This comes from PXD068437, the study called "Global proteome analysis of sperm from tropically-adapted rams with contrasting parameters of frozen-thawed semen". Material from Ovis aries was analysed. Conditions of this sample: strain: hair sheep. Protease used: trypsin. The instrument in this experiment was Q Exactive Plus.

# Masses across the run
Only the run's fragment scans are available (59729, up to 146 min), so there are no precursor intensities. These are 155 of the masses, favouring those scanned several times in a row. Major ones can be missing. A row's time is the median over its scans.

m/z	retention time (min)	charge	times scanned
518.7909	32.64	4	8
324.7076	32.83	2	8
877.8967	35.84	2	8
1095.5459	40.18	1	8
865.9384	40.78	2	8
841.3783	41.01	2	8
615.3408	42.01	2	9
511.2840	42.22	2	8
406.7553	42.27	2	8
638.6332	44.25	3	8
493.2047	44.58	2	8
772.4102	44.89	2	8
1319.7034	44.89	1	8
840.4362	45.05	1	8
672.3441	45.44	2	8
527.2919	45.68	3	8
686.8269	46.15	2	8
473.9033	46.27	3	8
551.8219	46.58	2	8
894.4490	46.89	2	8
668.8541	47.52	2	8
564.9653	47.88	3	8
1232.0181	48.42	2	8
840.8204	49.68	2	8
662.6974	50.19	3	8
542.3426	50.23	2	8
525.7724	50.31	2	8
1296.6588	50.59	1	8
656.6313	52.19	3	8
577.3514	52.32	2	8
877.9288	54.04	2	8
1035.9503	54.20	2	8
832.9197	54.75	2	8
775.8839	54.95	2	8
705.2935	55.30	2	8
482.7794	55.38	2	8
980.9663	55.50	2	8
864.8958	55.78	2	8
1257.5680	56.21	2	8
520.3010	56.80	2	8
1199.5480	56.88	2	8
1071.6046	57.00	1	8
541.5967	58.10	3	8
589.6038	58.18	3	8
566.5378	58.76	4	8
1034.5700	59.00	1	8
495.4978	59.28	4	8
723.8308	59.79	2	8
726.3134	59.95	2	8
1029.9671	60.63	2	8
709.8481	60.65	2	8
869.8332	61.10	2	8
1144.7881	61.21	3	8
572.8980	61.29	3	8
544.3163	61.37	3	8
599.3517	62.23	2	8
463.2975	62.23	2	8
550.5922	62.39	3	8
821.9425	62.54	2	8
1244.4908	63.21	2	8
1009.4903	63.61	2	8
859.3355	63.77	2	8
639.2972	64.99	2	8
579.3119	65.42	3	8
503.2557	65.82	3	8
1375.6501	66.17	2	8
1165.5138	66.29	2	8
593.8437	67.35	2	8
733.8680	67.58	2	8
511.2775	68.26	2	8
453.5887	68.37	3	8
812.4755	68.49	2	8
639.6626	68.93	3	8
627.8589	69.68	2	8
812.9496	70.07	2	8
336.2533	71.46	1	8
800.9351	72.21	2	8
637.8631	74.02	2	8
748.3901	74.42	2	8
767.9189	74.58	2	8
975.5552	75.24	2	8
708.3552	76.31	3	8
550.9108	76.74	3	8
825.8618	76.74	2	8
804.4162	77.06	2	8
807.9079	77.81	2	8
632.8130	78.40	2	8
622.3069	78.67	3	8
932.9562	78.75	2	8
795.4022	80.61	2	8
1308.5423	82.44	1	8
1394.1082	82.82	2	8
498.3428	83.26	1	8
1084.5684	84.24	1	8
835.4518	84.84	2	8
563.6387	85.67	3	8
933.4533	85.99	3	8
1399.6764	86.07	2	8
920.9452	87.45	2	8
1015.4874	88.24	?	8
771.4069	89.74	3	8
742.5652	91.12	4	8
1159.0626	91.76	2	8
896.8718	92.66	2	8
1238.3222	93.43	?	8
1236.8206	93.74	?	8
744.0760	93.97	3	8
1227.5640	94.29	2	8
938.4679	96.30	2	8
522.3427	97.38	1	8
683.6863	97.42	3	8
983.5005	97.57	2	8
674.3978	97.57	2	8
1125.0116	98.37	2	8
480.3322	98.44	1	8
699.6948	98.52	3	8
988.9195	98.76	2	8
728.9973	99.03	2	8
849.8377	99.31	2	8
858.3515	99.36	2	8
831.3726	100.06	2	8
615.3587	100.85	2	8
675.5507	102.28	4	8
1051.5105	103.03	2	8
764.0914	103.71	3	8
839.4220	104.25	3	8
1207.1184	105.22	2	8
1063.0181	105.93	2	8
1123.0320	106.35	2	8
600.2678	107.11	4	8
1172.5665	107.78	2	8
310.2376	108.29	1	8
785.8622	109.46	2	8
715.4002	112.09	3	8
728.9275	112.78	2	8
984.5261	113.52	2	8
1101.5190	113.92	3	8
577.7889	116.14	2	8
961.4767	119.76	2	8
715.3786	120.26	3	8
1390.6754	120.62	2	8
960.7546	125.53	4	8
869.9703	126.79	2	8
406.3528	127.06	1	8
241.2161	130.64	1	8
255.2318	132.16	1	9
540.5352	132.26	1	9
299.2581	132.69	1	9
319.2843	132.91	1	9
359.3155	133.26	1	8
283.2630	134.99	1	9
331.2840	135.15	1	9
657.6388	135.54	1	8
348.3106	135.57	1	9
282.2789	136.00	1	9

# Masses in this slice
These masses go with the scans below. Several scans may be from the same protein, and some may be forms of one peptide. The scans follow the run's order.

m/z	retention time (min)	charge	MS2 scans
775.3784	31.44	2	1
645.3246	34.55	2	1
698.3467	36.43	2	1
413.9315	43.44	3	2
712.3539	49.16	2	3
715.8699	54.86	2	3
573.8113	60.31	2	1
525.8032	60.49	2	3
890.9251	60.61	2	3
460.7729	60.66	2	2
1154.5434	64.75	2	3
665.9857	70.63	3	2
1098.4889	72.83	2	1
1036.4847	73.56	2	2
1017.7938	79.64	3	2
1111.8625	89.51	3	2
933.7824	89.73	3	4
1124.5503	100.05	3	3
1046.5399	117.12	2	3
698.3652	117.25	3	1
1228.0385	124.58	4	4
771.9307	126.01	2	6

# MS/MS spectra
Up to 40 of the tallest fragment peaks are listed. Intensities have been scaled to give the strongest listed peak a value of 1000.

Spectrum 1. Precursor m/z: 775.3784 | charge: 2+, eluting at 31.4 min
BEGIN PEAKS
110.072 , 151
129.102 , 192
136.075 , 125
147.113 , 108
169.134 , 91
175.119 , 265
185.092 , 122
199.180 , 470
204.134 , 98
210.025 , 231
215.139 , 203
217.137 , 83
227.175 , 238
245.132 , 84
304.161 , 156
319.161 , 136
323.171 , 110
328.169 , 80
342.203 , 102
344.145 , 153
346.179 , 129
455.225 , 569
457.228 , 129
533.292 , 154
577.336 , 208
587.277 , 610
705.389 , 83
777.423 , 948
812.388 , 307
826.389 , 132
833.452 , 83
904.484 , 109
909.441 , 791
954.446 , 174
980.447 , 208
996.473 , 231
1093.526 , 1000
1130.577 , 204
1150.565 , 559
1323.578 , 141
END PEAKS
Candidate: ILDDPSPPQPGEER
Match confidence: 0.99
Source protein: Carnitine palmitoyltransferase 1B (CPT1B, A0AC11B5C2)
Peak labels: 175.119 = y1 | 304.161 = y2 | 587.277 = y5 | 812.388 = y7 | 909.441 = y8 | 455.225 = y8++ | 996.473 = y9 | 1093.526 = y10 | 1323.578 = y12 | 227.175 = b2 | 342.203 = b3 | 457.228 = b4 | 199.180 = a2 | 185.092 = internal PS | 323.171 = internal PPQ | 344.145 = internal LDD

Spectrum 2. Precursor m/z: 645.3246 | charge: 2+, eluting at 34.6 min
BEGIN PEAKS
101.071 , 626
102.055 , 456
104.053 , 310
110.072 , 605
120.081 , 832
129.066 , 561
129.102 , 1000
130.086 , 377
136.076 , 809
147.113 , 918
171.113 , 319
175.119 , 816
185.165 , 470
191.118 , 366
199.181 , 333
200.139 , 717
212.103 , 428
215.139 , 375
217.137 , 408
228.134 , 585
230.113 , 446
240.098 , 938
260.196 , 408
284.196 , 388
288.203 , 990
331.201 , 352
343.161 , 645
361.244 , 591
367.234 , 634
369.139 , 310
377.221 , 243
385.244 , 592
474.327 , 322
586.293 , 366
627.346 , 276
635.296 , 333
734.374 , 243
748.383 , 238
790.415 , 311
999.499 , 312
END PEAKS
Candidate: EQELANEVMVK
Match confidence: 0.90
Source protein: Growth arrest specific 8 (GAS8, A0AC11CS68)
Peak labels: 147.113 = y1 | 377.221 = y3 | 790.415 = y7 | 129.102 = y1-H2O | 130.086 = y1-NH3 | 240.098 = b2-H2O | 369.139 = b3-H2O | 102.055 = a1 | 230.113 = a2 | 343.161 = internal NEV | 101.071 = immonium Q | 104.053 = immonium M

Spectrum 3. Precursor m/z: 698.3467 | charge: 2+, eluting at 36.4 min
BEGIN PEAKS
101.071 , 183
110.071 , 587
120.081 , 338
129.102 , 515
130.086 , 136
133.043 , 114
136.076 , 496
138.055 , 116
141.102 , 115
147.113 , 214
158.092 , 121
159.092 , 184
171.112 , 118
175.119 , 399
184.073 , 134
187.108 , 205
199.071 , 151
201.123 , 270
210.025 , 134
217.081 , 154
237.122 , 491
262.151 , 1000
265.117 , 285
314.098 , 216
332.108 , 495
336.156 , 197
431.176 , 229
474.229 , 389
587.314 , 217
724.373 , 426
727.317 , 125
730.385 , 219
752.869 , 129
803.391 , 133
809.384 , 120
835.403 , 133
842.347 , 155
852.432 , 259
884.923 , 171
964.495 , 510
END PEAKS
Candidate: DTDVLQHLPDSR
Match confidence: 0.99
Source protein: Carnitine palmitoyltransferase 1B (CPT1B, A0AC11B5C2)
Peak labels: 175.119 = y1 | 262.151 = y2 | 474.229 = y4 | 587.314 = y5 | 724.373 = y6 | 852.432 = y7 | 217.081 = b2 | 332.108 = b3 | 431.176 = b4 | 809.384 = b7 | 158.092 = y1-NH3 | 835.403 = y7-NH3 | 199.071 = b2-H2O | 314.098 = b3-H2O | 101.071 = immonium Q | 110.071 = immonium H

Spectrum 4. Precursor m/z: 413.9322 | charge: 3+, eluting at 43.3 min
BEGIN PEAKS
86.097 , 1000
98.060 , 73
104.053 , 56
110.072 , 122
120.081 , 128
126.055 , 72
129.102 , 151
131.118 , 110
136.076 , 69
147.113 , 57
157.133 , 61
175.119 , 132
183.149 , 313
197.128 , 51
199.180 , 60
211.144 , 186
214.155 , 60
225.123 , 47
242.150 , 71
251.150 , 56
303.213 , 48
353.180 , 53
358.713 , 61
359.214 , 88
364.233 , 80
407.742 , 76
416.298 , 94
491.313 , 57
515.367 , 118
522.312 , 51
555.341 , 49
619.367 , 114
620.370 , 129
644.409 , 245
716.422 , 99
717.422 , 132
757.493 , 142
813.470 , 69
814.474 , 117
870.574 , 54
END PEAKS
Candidate: QLIQLRDILK
Match confidence: 0.90
Source protein: ArfGAP with SH3 domain, ankyrin repeat and PH domain 2 (ASAP2, A0AC11B9L8)
Peak labels: 147.113 = y1 | 644.409 = y5 | 757.493 = y6 | 242.150 = b2 | 129.102 = y1-H2O | 491.313 = y8-NH3++ | 225.123 = b2-NH3 | 214.155 = a2 | 86.097 = immonium L/I

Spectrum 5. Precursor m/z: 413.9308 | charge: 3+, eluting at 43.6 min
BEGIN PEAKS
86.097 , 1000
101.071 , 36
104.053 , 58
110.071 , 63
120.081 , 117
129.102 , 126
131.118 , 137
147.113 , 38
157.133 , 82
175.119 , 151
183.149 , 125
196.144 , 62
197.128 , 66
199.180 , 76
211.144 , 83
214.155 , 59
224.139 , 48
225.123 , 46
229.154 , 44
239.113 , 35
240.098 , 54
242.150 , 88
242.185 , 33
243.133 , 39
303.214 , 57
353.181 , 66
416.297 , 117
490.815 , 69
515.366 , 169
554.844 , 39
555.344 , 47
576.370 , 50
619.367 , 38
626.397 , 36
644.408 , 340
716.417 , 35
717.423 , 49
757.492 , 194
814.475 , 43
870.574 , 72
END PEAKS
The same precursor as scan 4 and at about the same time. Recurring here: that scan's b2, y1, y5 and y6.
Candidate: QLIQLRDILK
Match confidence: 0.85
Close rivals: another sequence or form (prob. 0.15)
Source protein: ArfGAP with SH3 domain, ankyrin repeat and PH domain 2 (ASAP2, A0AC11B9L8)
Peak labels: 147.113 = y1 | 644.408 = y5 | 757.492 = y6 | 242.150 = b2 | 129.102 = y1-H2O | 242.185 = y2-H2O | 626.397 = y5-H2O | 490.815 = y8-H2O++ | 224.139 = b2-H2O | 225.123 = b2-NH3 | 101.071 = a1 | 214.155 = a2 | 86.097 = immonium L/I

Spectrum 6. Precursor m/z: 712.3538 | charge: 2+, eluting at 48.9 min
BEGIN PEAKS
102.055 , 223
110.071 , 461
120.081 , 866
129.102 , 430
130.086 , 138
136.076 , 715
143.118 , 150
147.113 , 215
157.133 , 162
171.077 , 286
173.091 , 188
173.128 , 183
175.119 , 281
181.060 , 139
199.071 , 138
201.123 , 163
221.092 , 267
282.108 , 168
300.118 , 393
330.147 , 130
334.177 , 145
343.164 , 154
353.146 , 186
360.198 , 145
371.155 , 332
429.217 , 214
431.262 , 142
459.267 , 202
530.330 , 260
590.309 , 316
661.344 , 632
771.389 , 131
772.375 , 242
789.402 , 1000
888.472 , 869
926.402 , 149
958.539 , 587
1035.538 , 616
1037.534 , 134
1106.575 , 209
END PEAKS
Candidate: ESTAFVQAMVQGR
Match confidence: 0.99
Source protein: Carnitine palmitoyltransferase 1B (CPT1B, A0AC11B5C2)
Peak labels: 175.119 = y1 | 360.198 = y3 | 459.267 = y4 | 590.309 = y5 | 661.344 = y6 | 789.402 = y7 | 888.472 = y8 | 1035.538 = y9 | 1106.575 = y10 | 772.375 = y7-NH3 | 199.071 = b2-H2O | 300.118 = b3-H2O | 371.155 = b4-H2O | 102.055 = a1 | 173.091 = internal TA | 120.081 = immonium F
Looks chimeric with: YGIEPTMVVQGVK [z=2] - 147.113 = y1 | 221.092 = b2 | 334.177 = b3 | 431.262 = y4 | 530.330 = y5 | 958.539 = y9

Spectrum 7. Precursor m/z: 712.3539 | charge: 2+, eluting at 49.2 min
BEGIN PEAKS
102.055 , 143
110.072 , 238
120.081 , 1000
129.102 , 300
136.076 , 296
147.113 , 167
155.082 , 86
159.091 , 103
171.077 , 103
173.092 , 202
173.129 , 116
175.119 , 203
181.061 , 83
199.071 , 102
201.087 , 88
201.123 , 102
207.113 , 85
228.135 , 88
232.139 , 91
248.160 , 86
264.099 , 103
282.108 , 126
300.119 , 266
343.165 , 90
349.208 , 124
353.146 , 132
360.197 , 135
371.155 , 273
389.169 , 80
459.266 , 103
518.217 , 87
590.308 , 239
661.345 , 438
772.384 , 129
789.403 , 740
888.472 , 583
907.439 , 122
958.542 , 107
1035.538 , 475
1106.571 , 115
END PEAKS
The same precursor as scan 6 and at about the same time. Shared peaks include that scan's y3, y4, y5, y6, y7, y8, y9 and y10.
Candidate: ESTAFVQAMVQGR
Match confidence: 0.99
Source protein: Carnitine palmitoyltransferase 1B (CPT1B, A0AC11B5C2)
Peak labels: 175.119 = y1 | 232.139 = y2 | 360.197 = y3 | 459.266 = y4 | 590.308 = y5 | 661.345 = y6 | 789.403 = y7 | 888.472 = y8 | 1035.538 = y9 | 1106.571 = y10 | 389.169 = b4 | 772.384 = y7-NH3 | 199.071 = b2-H2O | 300.119 = b3-H2O | 371.155 = b4-H2O | 102.055 = a1 | 155.082 = internal TA-H2O | 173.092 = internal TA | 228.135 = internal VQ | 120.081 = immonium F

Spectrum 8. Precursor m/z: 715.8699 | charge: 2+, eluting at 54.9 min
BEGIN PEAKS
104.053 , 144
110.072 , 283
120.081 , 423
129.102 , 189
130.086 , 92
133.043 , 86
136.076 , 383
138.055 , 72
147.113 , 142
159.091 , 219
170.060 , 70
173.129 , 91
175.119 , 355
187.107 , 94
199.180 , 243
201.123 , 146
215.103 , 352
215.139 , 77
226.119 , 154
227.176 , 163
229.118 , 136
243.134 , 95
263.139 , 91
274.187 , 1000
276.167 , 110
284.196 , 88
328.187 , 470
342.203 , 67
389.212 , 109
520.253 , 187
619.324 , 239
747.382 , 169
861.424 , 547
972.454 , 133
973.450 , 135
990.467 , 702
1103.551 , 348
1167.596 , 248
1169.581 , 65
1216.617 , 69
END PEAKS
Candidate: VDILENQVMDVR
Match confidence: 0.99
Source protein: Uncharacterized protein (LOC114116333, A0AC11B8Z4)
Peak labels: 175.119 = y1 | 274.187 = y2 | 389.212 = y3 | 520.253 = y4 | 619.324 = y5 | 747.382 = y6 | 861.424 = y7 | 990.467 = y8 | 1103.551 = y9 | 215.103 = b2 | 328.187 = b3 | 972.454 = y8-H2O | 187.107 = a2 | 199.180 = internal IL-CO | 201.123 = internal DI-CO | 215.139 = internal LE-CO | 227.176 = internal IL | 229.118 = internal DI | 243.134 = internal LE | 342.203 = internal DIL | 104.053 = immonium M | 973.450 = y8-H2O 13C

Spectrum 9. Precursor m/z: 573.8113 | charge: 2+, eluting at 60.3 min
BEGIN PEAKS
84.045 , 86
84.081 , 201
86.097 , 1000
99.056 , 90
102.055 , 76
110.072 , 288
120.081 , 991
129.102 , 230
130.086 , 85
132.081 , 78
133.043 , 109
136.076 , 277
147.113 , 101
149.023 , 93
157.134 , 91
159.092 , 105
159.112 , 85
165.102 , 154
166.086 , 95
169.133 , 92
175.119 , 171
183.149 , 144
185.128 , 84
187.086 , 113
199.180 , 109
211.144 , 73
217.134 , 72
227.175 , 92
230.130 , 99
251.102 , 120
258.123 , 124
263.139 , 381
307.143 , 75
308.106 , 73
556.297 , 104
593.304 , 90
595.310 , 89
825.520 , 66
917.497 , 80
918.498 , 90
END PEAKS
Candidate: AWMIHFLTK
Match confidence: 0.90
Source protein: Uncharacterized protein (LOC101121837, A0AC11CA45)
Peak labels: 147.113 = y1 | 258.123 = b2 | 129.102 = y1-H2O | 130.086 = y1-NH3 | 230.130 = a2 | 84.081 = immonium K-NH3 | 86.097 = immonium L/I | 110.072 = immonium H | 120.081 = immonium F | 159.092 = immonium W

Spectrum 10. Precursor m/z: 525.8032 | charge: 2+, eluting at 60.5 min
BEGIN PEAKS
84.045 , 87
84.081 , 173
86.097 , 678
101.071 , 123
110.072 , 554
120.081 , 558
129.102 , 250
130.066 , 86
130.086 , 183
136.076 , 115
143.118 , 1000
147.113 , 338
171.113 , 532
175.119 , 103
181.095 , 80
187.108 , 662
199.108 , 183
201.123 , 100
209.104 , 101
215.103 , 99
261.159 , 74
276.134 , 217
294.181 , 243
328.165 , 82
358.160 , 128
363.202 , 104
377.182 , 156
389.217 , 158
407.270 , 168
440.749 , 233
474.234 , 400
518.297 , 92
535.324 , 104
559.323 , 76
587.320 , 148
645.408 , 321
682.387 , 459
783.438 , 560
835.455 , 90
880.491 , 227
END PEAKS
Candidate: AVPTFQLFK
Match confidence: 0.99
Source protein: Thioredoxin (JEQ12_008742, A0A836AMC8)
Peak labels: 147.113 = y1 | 294.181 = y2 | 535.324 = y4 | 682.387 = y5 | 783.438 = y6 | 880.491 = y7 | 440.749 = y7++ | 171.113 = b2 | 129.102 = y1-H2O | 130.086 = y1-NH3 | 518.297 = y4-NH3 | 143.118 = a2 | 181.095 = internal PT-H2O | 199.108 = internal PT | 261.159 = internal LF | 276.134 = internal FQ | 377.182 = internal TFQ | 389.217 = internal FQL | 474.234 = internal PTFQ | 587.320 = internal PTFQL | 84.045 = immonium Q-NH3 | 84.081 = immonium K-NH3 | 86.097 = immonium L/I | 101.071 = immonium Q | 120.081 = immonium F

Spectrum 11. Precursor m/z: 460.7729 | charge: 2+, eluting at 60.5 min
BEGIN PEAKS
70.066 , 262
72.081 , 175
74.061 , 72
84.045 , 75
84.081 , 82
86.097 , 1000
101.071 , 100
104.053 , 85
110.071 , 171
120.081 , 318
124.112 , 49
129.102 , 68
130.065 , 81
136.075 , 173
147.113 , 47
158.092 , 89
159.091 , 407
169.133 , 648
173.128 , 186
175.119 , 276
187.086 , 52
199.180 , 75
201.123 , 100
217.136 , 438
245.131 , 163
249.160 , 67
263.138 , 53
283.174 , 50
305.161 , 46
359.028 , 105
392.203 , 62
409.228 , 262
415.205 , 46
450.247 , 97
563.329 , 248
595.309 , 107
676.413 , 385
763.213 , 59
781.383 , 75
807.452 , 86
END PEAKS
Candidate: LMLLQFR
Match confidence: 0.99
Source protein: Uncharacterized protein (LOC101121837, A0AC11CA45)
Peak labels: 175.119 = y1 | 450.247 = y3 | 563.329 = y4 | 676.413 = y5 | 807.452 = y6 | 245.131 = b2 | 158.092 = y1-NH3 | 305.161 = y2-NH3 | 217.136 = a2 | 84.045 = immonium Q-NH3 | 86.097 = immonium L/I | 101.071 = immonium Q | 104.053 = immonium M | 120.081 = immonium F

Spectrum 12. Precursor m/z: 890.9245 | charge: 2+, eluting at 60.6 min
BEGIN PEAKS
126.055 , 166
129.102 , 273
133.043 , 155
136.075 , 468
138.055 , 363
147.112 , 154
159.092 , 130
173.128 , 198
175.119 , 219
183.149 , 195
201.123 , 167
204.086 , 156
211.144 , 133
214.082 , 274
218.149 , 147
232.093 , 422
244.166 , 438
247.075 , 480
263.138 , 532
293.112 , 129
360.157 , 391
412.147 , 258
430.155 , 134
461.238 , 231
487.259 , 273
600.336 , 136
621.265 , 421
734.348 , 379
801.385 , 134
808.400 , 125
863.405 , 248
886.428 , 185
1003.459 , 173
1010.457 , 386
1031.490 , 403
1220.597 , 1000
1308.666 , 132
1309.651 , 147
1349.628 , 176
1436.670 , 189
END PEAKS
Candidate: SGSLSEPIFELC[Carbamidomethyl]GADAK
Match confidence: 0.99
Source protein: Thioredoxin (JEQ12_008742, A0A836AMC8)
Peak labels: 147.112 = y1 | 218.149 = y2 | 461.238 = y5 | 621.265 = y6 | 734.348 = y7 | 1010.457 = y9 | 1220.597 = y11 | 1349.628 = y12 | 1436.670 = y13 | 232.093 = b3 | 129.102 = y1-H2O | 201.123 = y2-NH3 | 214.082 = b3-H2O | 600.336 = internal PIFEL | 133.043 = immonium C(cam)

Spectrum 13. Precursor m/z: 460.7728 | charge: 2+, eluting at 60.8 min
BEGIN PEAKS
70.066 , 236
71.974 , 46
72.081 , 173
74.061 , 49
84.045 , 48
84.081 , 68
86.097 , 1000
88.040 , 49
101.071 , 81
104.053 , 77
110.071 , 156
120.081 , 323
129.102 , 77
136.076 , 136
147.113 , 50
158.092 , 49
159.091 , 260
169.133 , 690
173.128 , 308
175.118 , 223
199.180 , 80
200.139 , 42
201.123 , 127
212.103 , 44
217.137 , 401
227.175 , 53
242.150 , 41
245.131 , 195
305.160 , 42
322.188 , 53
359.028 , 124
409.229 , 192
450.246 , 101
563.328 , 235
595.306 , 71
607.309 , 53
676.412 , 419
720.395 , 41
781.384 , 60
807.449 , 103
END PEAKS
The same precursor as scan 11 and at about the same time. Shared peaks include that scan's b2, y1, y3, y4, y5 and y6.
Candidate: LMLLQFR
Match confidence: 0.99
Source protein: Uncharacterized protein (LOC101121837, A0AC11CA45)
Peak labels: 175.118 = y1 | 322.188 = y2 | 450.246 = y3 | 563.328 = y4 | 676.412 = y5 | 807.449 = y6 | 245.131 = b2 | 158.092 = y1-NH3 | 305.160 = y2-NH3 | 217.137 = a2 | 199.180 = internal LL-CO | 227.175 = internal LL | 242.150 = internal LQ | 84.045 = immonium Q-NH3 | 86.097 = immonium L/I | 101.071 = immonium Q | 104.053 = immonium M | 120.081 = immonium F

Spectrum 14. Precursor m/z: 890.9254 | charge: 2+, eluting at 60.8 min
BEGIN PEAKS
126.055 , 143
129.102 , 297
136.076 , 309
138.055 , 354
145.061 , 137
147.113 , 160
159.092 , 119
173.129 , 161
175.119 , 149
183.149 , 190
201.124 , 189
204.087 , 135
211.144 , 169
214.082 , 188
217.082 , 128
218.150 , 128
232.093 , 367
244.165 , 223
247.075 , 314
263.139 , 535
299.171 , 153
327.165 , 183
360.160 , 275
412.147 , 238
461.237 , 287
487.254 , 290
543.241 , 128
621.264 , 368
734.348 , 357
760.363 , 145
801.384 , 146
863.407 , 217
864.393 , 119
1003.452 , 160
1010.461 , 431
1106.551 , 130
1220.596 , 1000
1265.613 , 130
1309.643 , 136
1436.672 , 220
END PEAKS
The same precursor as scan 12 and at about the same time. Recurring here: scan 12's y1, y2, y5, y6, y7, y9, y11 and y13.
Candidate: SGSLSEPIFELC[Carbamidomethyl]GADAK
Match confidence: 0.99
Source protein: Thioredoxin (JEQ12_008742, A0A836AMC8)
Peak labels: 147.113 = y1 | 218.150 = y2 | 461.237 = y5 | 621.264 = y6 | 734.348 = y7 | 1010.461 = y9 | 1220.596 = y11 | 1436.672 = y13 | 145.061 = b2 | 232.093 = b3 | 129.102 = y1-H2O | 201.124 = y2-NH3 | 214.082 = b3-H2O | 327.165 = b4-H2O | 543.241 = b6-H2O | 183.149 = internal PI-CO | 211.144 = internal PI | 217.082 = internal SE | 487.254 = internal EPIF

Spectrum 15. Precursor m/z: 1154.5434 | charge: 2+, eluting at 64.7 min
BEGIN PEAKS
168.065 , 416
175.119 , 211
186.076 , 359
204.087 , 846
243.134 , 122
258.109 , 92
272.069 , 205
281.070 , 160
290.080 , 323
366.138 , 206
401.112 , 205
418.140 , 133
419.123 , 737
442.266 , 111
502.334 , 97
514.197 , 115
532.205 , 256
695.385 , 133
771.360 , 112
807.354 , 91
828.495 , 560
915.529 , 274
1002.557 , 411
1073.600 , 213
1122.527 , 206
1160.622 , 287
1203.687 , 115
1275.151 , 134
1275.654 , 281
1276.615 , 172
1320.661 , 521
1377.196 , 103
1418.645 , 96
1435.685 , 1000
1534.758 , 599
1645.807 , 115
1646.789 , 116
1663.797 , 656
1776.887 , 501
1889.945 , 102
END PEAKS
Candidate: unknown

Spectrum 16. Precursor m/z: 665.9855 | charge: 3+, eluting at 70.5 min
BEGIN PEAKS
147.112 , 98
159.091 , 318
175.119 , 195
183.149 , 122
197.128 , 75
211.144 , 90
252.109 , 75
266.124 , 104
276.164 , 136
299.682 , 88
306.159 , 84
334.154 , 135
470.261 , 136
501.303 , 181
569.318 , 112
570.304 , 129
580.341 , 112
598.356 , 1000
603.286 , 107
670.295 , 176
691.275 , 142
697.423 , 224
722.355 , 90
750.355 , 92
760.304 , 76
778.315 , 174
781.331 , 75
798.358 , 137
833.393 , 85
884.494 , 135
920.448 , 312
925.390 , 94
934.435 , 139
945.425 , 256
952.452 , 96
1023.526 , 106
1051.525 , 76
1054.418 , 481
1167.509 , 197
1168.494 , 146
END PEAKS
Candidate: DARPYFTTVFQNSMYR
Match confidence: 0.90
Source protein: Dpy-19 like 2 (DPY19L2, A0AC11DVV0)
Peak labels: 175.119 = y1 | 670.295 = y5 | 798.358 = y6 | 945.425 = y7 | 603.286 = b5 | 750.355 = b6 | 952.452 = b8 | 1051.525 = b9 | 781.331 = y6-NH3 | 833.393 = b7-H2O | 934.435 = b8-H2O | 1023.526 = a9

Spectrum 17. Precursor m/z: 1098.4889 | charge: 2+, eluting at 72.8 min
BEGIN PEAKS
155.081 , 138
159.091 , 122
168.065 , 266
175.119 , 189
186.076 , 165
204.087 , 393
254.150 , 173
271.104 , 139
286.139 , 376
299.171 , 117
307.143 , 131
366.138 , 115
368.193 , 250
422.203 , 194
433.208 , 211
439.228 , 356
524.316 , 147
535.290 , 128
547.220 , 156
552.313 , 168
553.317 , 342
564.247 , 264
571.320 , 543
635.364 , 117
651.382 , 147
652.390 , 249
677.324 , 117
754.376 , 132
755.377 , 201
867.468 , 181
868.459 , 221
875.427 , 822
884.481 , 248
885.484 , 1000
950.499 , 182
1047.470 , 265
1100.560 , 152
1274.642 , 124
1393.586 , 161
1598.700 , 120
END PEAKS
Candidate: GDLFLQEC[Carbamidomethyl]WGDPTIQEC[Carbamidomethyl]K
Match confidence: 0.90
Source protein: WAP four-disulfide core domain 11 (WFDC11, A0AC11BT85)
Peak labels: 307.143 = y2 | 564.247 = y4 | 677.324 = y5 | 875.427 = y7 | 1047.470 = y9 | 1393.586 = y11 | 286.139 = b3 | 433.208 = b4 | 547.220 = y4-NH3 | 159.091 = immonium W

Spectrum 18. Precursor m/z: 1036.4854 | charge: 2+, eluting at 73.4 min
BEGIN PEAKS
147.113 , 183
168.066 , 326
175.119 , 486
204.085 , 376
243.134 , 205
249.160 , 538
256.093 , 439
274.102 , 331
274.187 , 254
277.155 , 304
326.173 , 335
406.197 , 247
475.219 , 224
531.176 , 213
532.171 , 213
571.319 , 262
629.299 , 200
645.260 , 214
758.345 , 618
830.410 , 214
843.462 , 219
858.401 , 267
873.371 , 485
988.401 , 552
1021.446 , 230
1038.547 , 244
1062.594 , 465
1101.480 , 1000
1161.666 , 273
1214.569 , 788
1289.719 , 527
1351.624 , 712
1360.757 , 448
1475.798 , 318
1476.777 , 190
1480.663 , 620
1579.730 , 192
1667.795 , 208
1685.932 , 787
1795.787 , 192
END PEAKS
Candidate: YLESVEHLLDDEQYYR
Match confidence: 0.99
Source protein: Carnitine palmitoyltransferase 1B (CPT1B, A0AC11B5C2)
Peak labels: 175.119 = y1 | 629.299 = y4 | 758.345 = y5 | 873.371 = y6 | 988.401 = y7 | 1101.480 = y8 | 1214.569 = y9 | 1351.624 = y10 | 1480.663 = y11 | 1579.730 = y12 | 1795.787 = y14 | 277.155 = b2 | 406.197 = b3 | 858.401 = b7 | 475.219 = b4-H2O | 249.160 = a2 | 243.134 = internal LE
Looks chimeric with: GSELPLDAGAVSFVSLEKPR [z=2] - 274.102 = b3 | 1062.594 = y9 | 1161.666 = y10 | 1289.719 = y12 | 1360.757 = y13

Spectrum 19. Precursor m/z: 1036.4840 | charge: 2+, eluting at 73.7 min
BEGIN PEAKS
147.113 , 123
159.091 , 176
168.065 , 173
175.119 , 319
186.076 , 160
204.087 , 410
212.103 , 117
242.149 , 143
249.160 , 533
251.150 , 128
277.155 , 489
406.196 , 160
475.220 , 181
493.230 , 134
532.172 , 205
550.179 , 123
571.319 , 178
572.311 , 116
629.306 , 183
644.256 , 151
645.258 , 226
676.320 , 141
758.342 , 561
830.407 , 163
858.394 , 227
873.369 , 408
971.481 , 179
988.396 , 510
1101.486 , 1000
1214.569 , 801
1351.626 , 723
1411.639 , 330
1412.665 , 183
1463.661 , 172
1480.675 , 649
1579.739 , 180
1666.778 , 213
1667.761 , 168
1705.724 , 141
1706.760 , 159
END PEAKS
Same precursor as scan 18 and at about the same time. The peaks in common include scan 18's y5, y6, y7, y8, y9, y10, y11 and y12.
Candidate: YLESVEHLLDDEQYYR
Match confidence: 0.99
Source protein: Carnitine palmitoyltransferase 1B (CPT1B, A0AC11B5C2)
Peak labels: 175.119 = y1 | 629.306 = y4 | 758.342 = y5 | 873.369 = y6 | 988.396 = y7 | 1101.486 = y8 | 1214.569 = y9 | 1351.626 = y10 | 676.320 = y10++ | 1480.675 = y11 | 1579.739 = y12 | 1666.778 = y13 | 277.155 = b2 | 406.196 = b3 | 493.230 = b4 | 858.394 = b7 | 971.481 = b8 | 1463.661 = y11-NH3 | 475.220 = b4-H2O | 249.160 = a2 | 830.407 = a7 | 251.150 = internal HL

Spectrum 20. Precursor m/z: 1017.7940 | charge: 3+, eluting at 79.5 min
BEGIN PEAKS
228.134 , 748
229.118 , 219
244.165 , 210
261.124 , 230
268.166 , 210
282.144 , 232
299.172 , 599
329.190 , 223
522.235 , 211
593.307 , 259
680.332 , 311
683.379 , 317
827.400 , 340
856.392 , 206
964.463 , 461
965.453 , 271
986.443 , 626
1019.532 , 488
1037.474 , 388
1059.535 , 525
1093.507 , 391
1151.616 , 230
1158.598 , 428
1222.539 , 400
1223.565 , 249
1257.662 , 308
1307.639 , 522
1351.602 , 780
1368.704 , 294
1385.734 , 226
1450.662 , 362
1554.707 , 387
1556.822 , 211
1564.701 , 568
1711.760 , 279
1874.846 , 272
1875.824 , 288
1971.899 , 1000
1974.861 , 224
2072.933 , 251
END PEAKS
Candidate: NLASDDSYITPYFNVEEEHFSTYGPR
Match confidence: 0.99
Source protein: Uncharacterized protein (LOC101121837, A0AC11CA45)
Peak labels: 329.190 = y3 | 593.307 = y5 | 680.332 = y6 | 827.400 = y7 | 964.463 = y8 | 1093.507 = y9 | 1222.539 = y10 | 1351.602 = y11 | 1450.662 = y12 | 1564.701 = y13 | 1711.760 = y14 | 856.392 = y14++ | 1874.846 = y15 | 1971.899 = y16 | 986.443 = y16++ | 2072.933 = y17 | 228.134 = b2 | 299.172 = b3 | 282.144 = b3-NH3 | 229.118 = internal VE | 261.124 = internal PY | 522.235 = internal PYFN

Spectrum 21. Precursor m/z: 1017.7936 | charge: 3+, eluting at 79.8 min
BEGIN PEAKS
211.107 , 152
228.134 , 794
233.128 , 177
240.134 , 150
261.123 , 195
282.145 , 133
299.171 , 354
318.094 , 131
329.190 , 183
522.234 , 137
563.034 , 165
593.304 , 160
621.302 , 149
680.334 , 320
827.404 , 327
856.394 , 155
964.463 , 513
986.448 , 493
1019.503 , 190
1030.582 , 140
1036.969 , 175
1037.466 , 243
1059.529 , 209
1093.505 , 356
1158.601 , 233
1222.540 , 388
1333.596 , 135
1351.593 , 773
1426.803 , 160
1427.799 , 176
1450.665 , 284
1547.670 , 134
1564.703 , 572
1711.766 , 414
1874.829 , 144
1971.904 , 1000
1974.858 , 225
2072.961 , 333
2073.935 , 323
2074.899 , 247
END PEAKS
Same precursor as scan 20 and at about the same time. Recurring here: scan 20's y11, y12, y13, y14, y14++, y15, y16 and y16++.
Candidate: NLASDDSYITPYFNVEEEHFSTYGPR
Match confidence: 0.99
Source protein: Uncharacterized protein (LOC101121837, A0AC11CA45)
Peak labels: 329.190 = y3 | 593.304 = y5 | 680.334 = y6 | 827.404 = y7 | 964.463 = y8 | 1093.505 = y9 | 1222.540 = y10 | 1351.593 = y11 | 1450.665 = y12 | 1564.703 = y13 | 1711.766 = y14 | 856.394 = y14++ | 1874.829 = y15 | 1971.904 = y16 | 986.448 = y16++ | 1036.969 = y17++ | 1333.596 = y22++ | 228.134 = b2 | 299.171 = b3 | 1547.670 = y13-NH3 | 211.107 = b2-NH3 | 282.145 = b3-NH3 | 233.128 = internal PY-CO | 261.123 = internal PY | 318.094 = internal SDD | 522.234 = internal PYFN | 621.302 = internal PYFNV | 1037.466 = y17++ 13C

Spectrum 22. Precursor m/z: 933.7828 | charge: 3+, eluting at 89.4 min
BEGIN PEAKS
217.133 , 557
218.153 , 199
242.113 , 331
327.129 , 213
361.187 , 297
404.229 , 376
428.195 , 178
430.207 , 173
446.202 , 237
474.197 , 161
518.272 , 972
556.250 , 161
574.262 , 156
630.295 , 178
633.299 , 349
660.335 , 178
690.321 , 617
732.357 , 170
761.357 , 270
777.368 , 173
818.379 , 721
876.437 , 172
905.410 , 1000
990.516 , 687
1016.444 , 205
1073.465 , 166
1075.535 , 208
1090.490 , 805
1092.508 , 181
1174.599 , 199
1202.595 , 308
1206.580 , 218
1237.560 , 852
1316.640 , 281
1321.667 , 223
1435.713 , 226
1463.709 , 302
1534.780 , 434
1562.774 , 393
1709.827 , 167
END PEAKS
Candidate: SGPFGQIFRPDNFVFGQSGAGNNWAK as its M+1 isotope
Match confidence: 0.90
Source protein: Tubulin beta 4B class IVb (TUBB4B, A0AC11BR34)
Peak labels: 218.153 = y2 | 404.229 = y3 | 518.272 = y4 | 242.113 = b3 | 446.202 = b5 | 574.262 = b6 | 990.516 = b9 | 1202.595 = b11 | 1316.640 = b12 | 1463.709 = b13 | 732.357 = b13++ | 1562.774 = b14 | 428.195 = b5-H2O | 556.250 = b6-H2O | 1174.599 = a11 | 1435.713 = a13 | 1534.780 = a14 | 327.129 = internal PDN | 361.187 = internal NFV | 430.207 = internal PFGQ | 474.197 = internal PDNF

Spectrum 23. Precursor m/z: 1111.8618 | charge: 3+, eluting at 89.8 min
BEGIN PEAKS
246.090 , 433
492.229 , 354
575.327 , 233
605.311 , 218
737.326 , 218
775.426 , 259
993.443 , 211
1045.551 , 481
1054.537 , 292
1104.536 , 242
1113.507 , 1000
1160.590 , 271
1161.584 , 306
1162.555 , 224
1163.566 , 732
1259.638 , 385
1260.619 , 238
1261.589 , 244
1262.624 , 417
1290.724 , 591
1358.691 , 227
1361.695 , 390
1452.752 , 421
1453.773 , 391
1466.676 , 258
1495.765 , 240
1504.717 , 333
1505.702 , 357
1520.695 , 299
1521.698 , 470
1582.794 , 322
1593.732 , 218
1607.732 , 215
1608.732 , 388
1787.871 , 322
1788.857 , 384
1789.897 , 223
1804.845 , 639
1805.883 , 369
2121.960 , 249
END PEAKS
Candidate: no reliable match

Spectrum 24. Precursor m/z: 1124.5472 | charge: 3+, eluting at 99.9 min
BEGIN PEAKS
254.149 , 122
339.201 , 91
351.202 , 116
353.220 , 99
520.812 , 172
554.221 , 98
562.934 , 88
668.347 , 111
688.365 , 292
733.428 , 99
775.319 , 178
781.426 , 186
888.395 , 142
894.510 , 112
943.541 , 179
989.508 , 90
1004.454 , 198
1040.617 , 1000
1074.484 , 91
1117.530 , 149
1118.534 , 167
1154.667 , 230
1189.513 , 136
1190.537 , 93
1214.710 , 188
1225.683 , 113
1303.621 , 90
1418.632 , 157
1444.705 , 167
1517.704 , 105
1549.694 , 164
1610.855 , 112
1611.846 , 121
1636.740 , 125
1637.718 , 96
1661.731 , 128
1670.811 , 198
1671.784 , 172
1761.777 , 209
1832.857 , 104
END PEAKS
Candidate: TKPGC[Carbamidomethyl]SMLEIWDVEDPSNSANPPLC[Carbamidomethyl]SILLK
Match confidence: 0.90
Source protein: Dpy-19 like 2 (DPY19L2, A0AC11DVV0)
Peak labels: 733.428 = y6 | 1040.617 = y9 | 520.812 = y9++ | 1154.667 = y10 | 1225.683 = y11 | 1610.855 = y15 | 1004.454 = b9 | 1117.530 = b10 | 1303.621 = b11 | 1418.632 = b12 | 1517.704 = b13 | 1761.777 = b15 | 1118.534 = precursor-H2O+++ | 668.347 = internal PPLC[Carbamidomethyl]SI | 1611.846 = y15 13C

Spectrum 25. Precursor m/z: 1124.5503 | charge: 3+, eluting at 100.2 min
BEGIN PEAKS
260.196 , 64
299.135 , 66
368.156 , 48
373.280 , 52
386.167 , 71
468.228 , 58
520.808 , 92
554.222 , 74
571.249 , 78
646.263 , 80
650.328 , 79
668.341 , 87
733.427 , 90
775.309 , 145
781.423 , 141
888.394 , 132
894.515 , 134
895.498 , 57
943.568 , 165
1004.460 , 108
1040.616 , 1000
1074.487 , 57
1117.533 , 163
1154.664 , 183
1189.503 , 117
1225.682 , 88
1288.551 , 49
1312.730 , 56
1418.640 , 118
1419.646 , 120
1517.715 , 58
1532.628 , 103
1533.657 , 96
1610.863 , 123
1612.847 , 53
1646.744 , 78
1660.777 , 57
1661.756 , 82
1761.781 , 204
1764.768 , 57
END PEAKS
Same precursor as scan 24 and at about the same time. Recurring here: scan 24's b13, b15, y6, y9, y9++, y10, y11 and y15.
Candidate: TKPGC[Carbamidomethyl]SMLEIWDVEDPSNSANPPLC[Carbamidomethyl]SILLK
Match confidence: 0.90
Source protein: Dpy-19 like 2 (DPY19L2, A0AC11DVV0)
Peak labels: 260.196 = y2 | 373.280 = y3 | 733.427 = y6 | 943.568 = y8 | 1040.616 = y9 | 520.808 = y9++ | 1154.664 = y10 | 1225.682 = y11 | 1312.730 = y12 | 1610.863 = y15 | 1004.460 = b9 | 1117.533 = b10 | 1418.640 = b12 | 1517.715 = b13 | 1646.744 = b14 | 1761.781 = b15 | 299.135 = internal PSN | 386.167 = internal PSNS | 468.228 = internal PPLC[Carbamidomethyl] | 571.249 = internal PSNSAN | 668.341 = internal PPLC[Carbamidomethyl]SI | 1419.646 = b12 13C

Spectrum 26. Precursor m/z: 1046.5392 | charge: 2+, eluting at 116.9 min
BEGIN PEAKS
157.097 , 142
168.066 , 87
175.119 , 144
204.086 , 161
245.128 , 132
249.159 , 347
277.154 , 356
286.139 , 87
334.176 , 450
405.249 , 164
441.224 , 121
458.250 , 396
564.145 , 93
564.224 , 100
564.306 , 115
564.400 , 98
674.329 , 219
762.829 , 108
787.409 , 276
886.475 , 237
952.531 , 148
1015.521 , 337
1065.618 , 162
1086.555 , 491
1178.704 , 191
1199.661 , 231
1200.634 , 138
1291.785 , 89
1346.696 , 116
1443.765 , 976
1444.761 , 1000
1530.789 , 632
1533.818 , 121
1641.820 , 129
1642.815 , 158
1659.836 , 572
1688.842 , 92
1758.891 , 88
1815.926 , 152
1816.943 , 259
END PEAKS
Candidate: YLGVESPFLAEVLSEPWR
Match confidence: 0.99
Source protein: Carnitine palmitoyltransferase 1B (CPT1B, A0AC11B5C2)
Peak labels: 175.119 = y1 | 458.250 = y3 | 674.329 = y5 | 787.409 = y6 | 886.475 = y7 | 1015.521 = y8 | 1086.555 = y9 | 1346.696 = y11 | 1443.765 = y12 | 1530.789 = y13 | 1659.836 = y14 | 1758.891 = y15 | 1815.926 = y16 | 277.154 = b2 | 334.176 = b3 | 441.224 = y3-NH3 | 1641.820 = y14-H2O | 1642.815 = y14-NH3 | 249.159 = a2 | 157.097 = internal GV | 245.128 = internal PF | 286.139 = internal GVE | 1444.761 = y12 13C | 1816.943 = y16 13C

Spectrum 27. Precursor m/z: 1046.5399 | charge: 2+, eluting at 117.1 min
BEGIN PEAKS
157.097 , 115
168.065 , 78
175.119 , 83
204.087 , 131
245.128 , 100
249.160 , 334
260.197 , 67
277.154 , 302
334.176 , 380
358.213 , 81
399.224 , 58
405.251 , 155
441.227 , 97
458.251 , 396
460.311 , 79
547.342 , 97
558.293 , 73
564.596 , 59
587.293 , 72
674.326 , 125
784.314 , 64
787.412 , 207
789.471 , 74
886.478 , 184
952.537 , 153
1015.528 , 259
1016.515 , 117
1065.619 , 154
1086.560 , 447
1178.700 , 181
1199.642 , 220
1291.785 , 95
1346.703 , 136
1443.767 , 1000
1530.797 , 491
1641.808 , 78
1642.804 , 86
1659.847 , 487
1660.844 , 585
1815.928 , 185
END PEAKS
Same precursor as scan 26 and at about the same time. Recurring here: that scan's y7, y8, y9, y11, y12, y13, y14 and y16.
Candidate: YLGVESPFLAEVLSEPWR
Match confidence: 0.99
Source protein: Carnitine palmitoyltransferase 1B (CPT1B, A0AC11B5C2)
Peak labels: 175.119 = y1 | 458.251 = y3 | 587.293 = y4 | 674.326 = y5 | 787.412 = y6 | 886.478 = y7 | 1015.528 = y8 | 1086.560 = y9 | 1199.642 = y10 | 1346.703 = y11 | 1443.767 = y12 | 1530.797 = y13 | 1659.847 = y14 | 1815.928 = y16 | 277.154 = b2 | 334.176 = b3 | 441.227 = y3-NH3 | 1642.804 = y14-NH3 | 249.160 = a2 | 157.097 = internal GV | 245.128 = internal PF | 358.213 = internal PFL | 399.224 = internal LGVE | 558.293 = internal PFLAE | 1660.844 = y14 13C

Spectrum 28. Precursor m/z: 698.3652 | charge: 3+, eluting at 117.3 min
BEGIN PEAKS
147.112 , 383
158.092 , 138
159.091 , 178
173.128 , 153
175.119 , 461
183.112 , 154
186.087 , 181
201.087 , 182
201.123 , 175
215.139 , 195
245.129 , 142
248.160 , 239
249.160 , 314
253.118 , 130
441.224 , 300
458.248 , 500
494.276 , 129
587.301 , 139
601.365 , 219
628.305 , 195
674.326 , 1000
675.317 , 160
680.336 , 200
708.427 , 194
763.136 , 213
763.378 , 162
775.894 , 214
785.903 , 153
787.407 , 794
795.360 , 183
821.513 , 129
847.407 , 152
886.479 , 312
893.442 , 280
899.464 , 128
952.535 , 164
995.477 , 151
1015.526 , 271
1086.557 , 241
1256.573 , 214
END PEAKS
Candidate: YLGVESPFLAEVLSEPWR as its M+1 isotope
Match confidence: 0.99
Source protein: Carnitine palmitoyltransferase 1B (CPT1B, A0AC11B5C2)
Peak labels: 175.119 = y1 | 458.248 = y3 | 587.301 = y4 | 674.326 = y5 | 787.407 = y6 | 886.479 = y7 | 1015.526 = y8 | 1086.557 = y9 | 893.442 = b8 | 158.092 = y1-NH3 | 441.224 = y3-NH3 | 899.464 = y16-H2O++ | 249.160 = a2 | 173.128 = internal LS-CO | 183.112 = internal LS-H2O | 201.087 = internal AE | 201.123 = internal LS | 245.129 = internal PF | 159.091 = immonium W

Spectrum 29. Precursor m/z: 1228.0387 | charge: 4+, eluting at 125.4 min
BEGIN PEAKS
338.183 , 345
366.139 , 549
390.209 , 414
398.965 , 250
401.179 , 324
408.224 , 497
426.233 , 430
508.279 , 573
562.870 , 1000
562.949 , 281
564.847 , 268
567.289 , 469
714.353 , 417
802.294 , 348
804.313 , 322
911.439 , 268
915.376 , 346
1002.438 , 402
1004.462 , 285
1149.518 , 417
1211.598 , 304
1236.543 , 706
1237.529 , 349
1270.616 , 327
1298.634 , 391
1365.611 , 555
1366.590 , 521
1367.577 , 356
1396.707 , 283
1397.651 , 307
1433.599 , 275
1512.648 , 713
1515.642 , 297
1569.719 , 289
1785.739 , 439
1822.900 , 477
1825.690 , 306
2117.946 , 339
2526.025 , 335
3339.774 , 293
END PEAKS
Candidate: no confident match

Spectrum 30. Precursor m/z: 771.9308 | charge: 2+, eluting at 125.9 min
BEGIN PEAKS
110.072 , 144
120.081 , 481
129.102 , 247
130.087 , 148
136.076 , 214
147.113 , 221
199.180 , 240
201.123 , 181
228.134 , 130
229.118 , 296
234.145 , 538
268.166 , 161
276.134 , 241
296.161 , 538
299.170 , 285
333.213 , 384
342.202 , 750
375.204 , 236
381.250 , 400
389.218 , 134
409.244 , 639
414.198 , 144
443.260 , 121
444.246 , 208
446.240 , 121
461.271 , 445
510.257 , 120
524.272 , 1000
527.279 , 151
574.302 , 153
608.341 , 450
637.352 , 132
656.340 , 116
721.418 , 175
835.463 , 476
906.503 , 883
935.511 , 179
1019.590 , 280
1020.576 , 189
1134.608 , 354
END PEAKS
Candidate: [Gln->pyro-Glu]-QALLDIANLFQVSK
Match confidence: 0.99
Source protein: Carnitine palmitoyltransferase 1B (CPT1B, A0AC11B5C2)
Peak labels: 147.113 = y1 | 234.145 = y2 | 333.213 = y3 | 461.271 = y4 | 608.341 = y5 | 721.418 = y6 | 835.463 = y7 | 906.503 = y8 | 1019.590 = y9 | 1134.608 = y10 | 296.161 = b3 | 409.244 = b4 | 524.272 = b5 | 637.352 = b6 | 935.511 = b9 | 129.102 = y1-H2O | 130.087 = y1-NH3 | 443.260 = y4-H2O | 444.246 = y4-NH3 | 268.166 = a3 | 381.250 = a4 | 201.123 = internal LD-CO | 228.134 = internal NL | 229.118 = internal LD | 276.134 = internal FQ | 299.170 = internal IAN | 342.202 = internal LLD | 375.204 = internal NLF | 389.218 = internal LFQ | 414.198 = internal DIAN | 446.240 = internal ANLF | 120.081 = immonium F

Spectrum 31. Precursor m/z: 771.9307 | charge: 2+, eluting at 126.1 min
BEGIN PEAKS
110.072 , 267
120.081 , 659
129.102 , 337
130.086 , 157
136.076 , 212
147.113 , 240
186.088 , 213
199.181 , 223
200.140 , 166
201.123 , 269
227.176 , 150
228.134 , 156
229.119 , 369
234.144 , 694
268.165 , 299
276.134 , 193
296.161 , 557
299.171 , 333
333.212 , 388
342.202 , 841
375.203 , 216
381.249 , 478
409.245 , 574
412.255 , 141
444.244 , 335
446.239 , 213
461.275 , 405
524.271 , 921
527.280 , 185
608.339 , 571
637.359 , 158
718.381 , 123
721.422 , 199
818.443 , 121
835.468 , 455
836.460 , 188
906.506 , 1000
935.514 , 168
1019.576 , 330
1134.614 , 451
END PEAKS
Same precursor as scan 30 and at about the same time. The peaks in common include scan 30's y3, y4, y5, y6, y7, y8, y9 and y10.
Candidate: [Gln->pyro-Glu]-QALLDIANLFQVSK
Match confidence: 0.99
Source protein: Carnitine palmitoyltransferase 1B (CPT1B, A0AC11B5C2)
Peak labels: 147.113 = y1 | 234.144 = y2 | 333.212 = y3 | 461.275 = y4 | 608.339 = y5 | 721.422 = y6 | 835.468 = y7 | 906.506 = y8 | 1019.576 = y9 | 1134.614 = y10 | 296.161 = b3 | 409.245 = b4 | 524.271 = b5 | 637.359 = b6 | 935.514 = b9 | 129.102 = y1-H2O | 130.086 = y1-NH3 | 444.244 = y4-NH3 | 818.443 = y7-NH3 | 268.165 = a3 | 381.249 = a4 | 186.088 = internal AN | 199.181 = internal LL-CO | 200.140 = internal NL-CO | 201.123 = internal LD-CO | 227.176 = internal LL | 228.134 = internal NL | 229.119 = internal LD | 276.134 = internal FQ | 299.171 = internal IAN | 342.202 = internal LLD | 375.203 = internal NLF | 412.255 = internal IANL | 446.239 = internal ANLF | 120.081 = immonium F

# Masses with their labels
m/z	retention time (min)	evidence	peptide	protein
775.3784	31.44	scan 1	ILDDPSPPQPGEER	CPT1B
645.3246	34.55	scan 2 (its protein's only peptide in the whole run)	EQELANEVMVK	GAS8 (rests on one peptide)
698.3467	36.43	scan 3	DTDVLQHLPDSR	CPT1B
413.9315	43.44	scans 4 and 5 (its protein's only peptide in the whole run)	QLIQLRDILK	ASAP2 (rests on one peptide)
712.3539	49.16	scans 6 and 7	ESTAFVQAMVQGR	CPT1B
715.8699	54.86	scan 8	VDILENQVMDVR	Uncharacterized protein (A0AC11B8Z4)
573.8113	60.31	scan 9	AWMIHFLTK	Uncharacterized protein (A0AC11CA45)
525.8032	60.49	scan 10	AVPTFQLFK	Thioredoxin (A0A836AMC8)
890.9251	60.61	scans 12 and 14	SGSLSEPIFELC[Carbamidomethyl]GADAK	Thioredoxin (A0A836AMC8)
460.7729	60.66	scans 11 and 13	LMLLQFR	Uncharacterized protein (A0AC11CA45)
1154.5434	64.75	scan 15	unknown	-
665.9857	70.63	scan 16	DARPYFTTVFQNSMYR	DPY19L2
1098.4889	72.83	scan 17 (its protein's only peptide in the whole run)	GDLFLQEC[Carbamidomethyl]WGDPTIQEC[Carbamidomethyl]K	WFDC11 (rests on one peptide)
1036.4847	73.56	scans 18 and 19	YLESVEHLLDDEQYYR	CPT1B
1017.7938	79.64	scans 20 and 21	NLASDDSYITPYFNVEEEHFSTYGPR	Uncharacterized protein (A0AC11CA45)
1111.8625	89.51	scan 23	unknown	-
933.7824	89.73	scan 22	SGPFGQIFRPDNFVFGQSGAGNNWAK as its M+1 isotope	TUBB4B
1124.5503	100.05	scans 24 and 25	TKPGC[Carbamidomethyl]SMLEIWDVEDPSNSANPPLC[Carbamidomethyl]SILLK	DPY19L2
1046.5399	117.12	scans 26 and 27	YLGVESPFLAEVLSEPWR	CPT1B
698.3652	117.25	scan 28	YLGVESPFLAEVLSEPWR as its M+1 isotope	CPT1B
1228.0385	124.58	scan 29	unknown	-
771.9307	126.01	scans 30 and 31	[Gln->pyro-Glu]-QALLDIANLFQVSK	CPT1B

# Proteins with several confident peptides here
- Scans 1, 3, 6, 7, 18, 19, 26, 27, 28, 30 and 31: 6 peptides of Carnitine palmitoyltransferase 1B (CPT1B, A0AC11B5C2). These scans cover residues 187-202, 321-332, 366-379, 635-647, 690-707 and 780-793 of its 796 residues.
- Scans 9, 11, 13, 20 and 21: 3 peptides of Uncharacterized protein (LOC101121837, A0AC11CA45). These scans cover residues 322-330, 615-640 and 748-754 of its 934 residues.
- Scans 10, 12 and 14: 2 peptides of Thioredoxin (JEQ12_008742, A0A836AMC8). These scans cover residues 29-37 and 57-73 of its 201 residues.
- Scans 16, 24 and 25: 2 peptides of Dpy-19 like 2 (DPY19L2, A0AC11DVV0). These scans cover residues 723-768 of its 773 residues.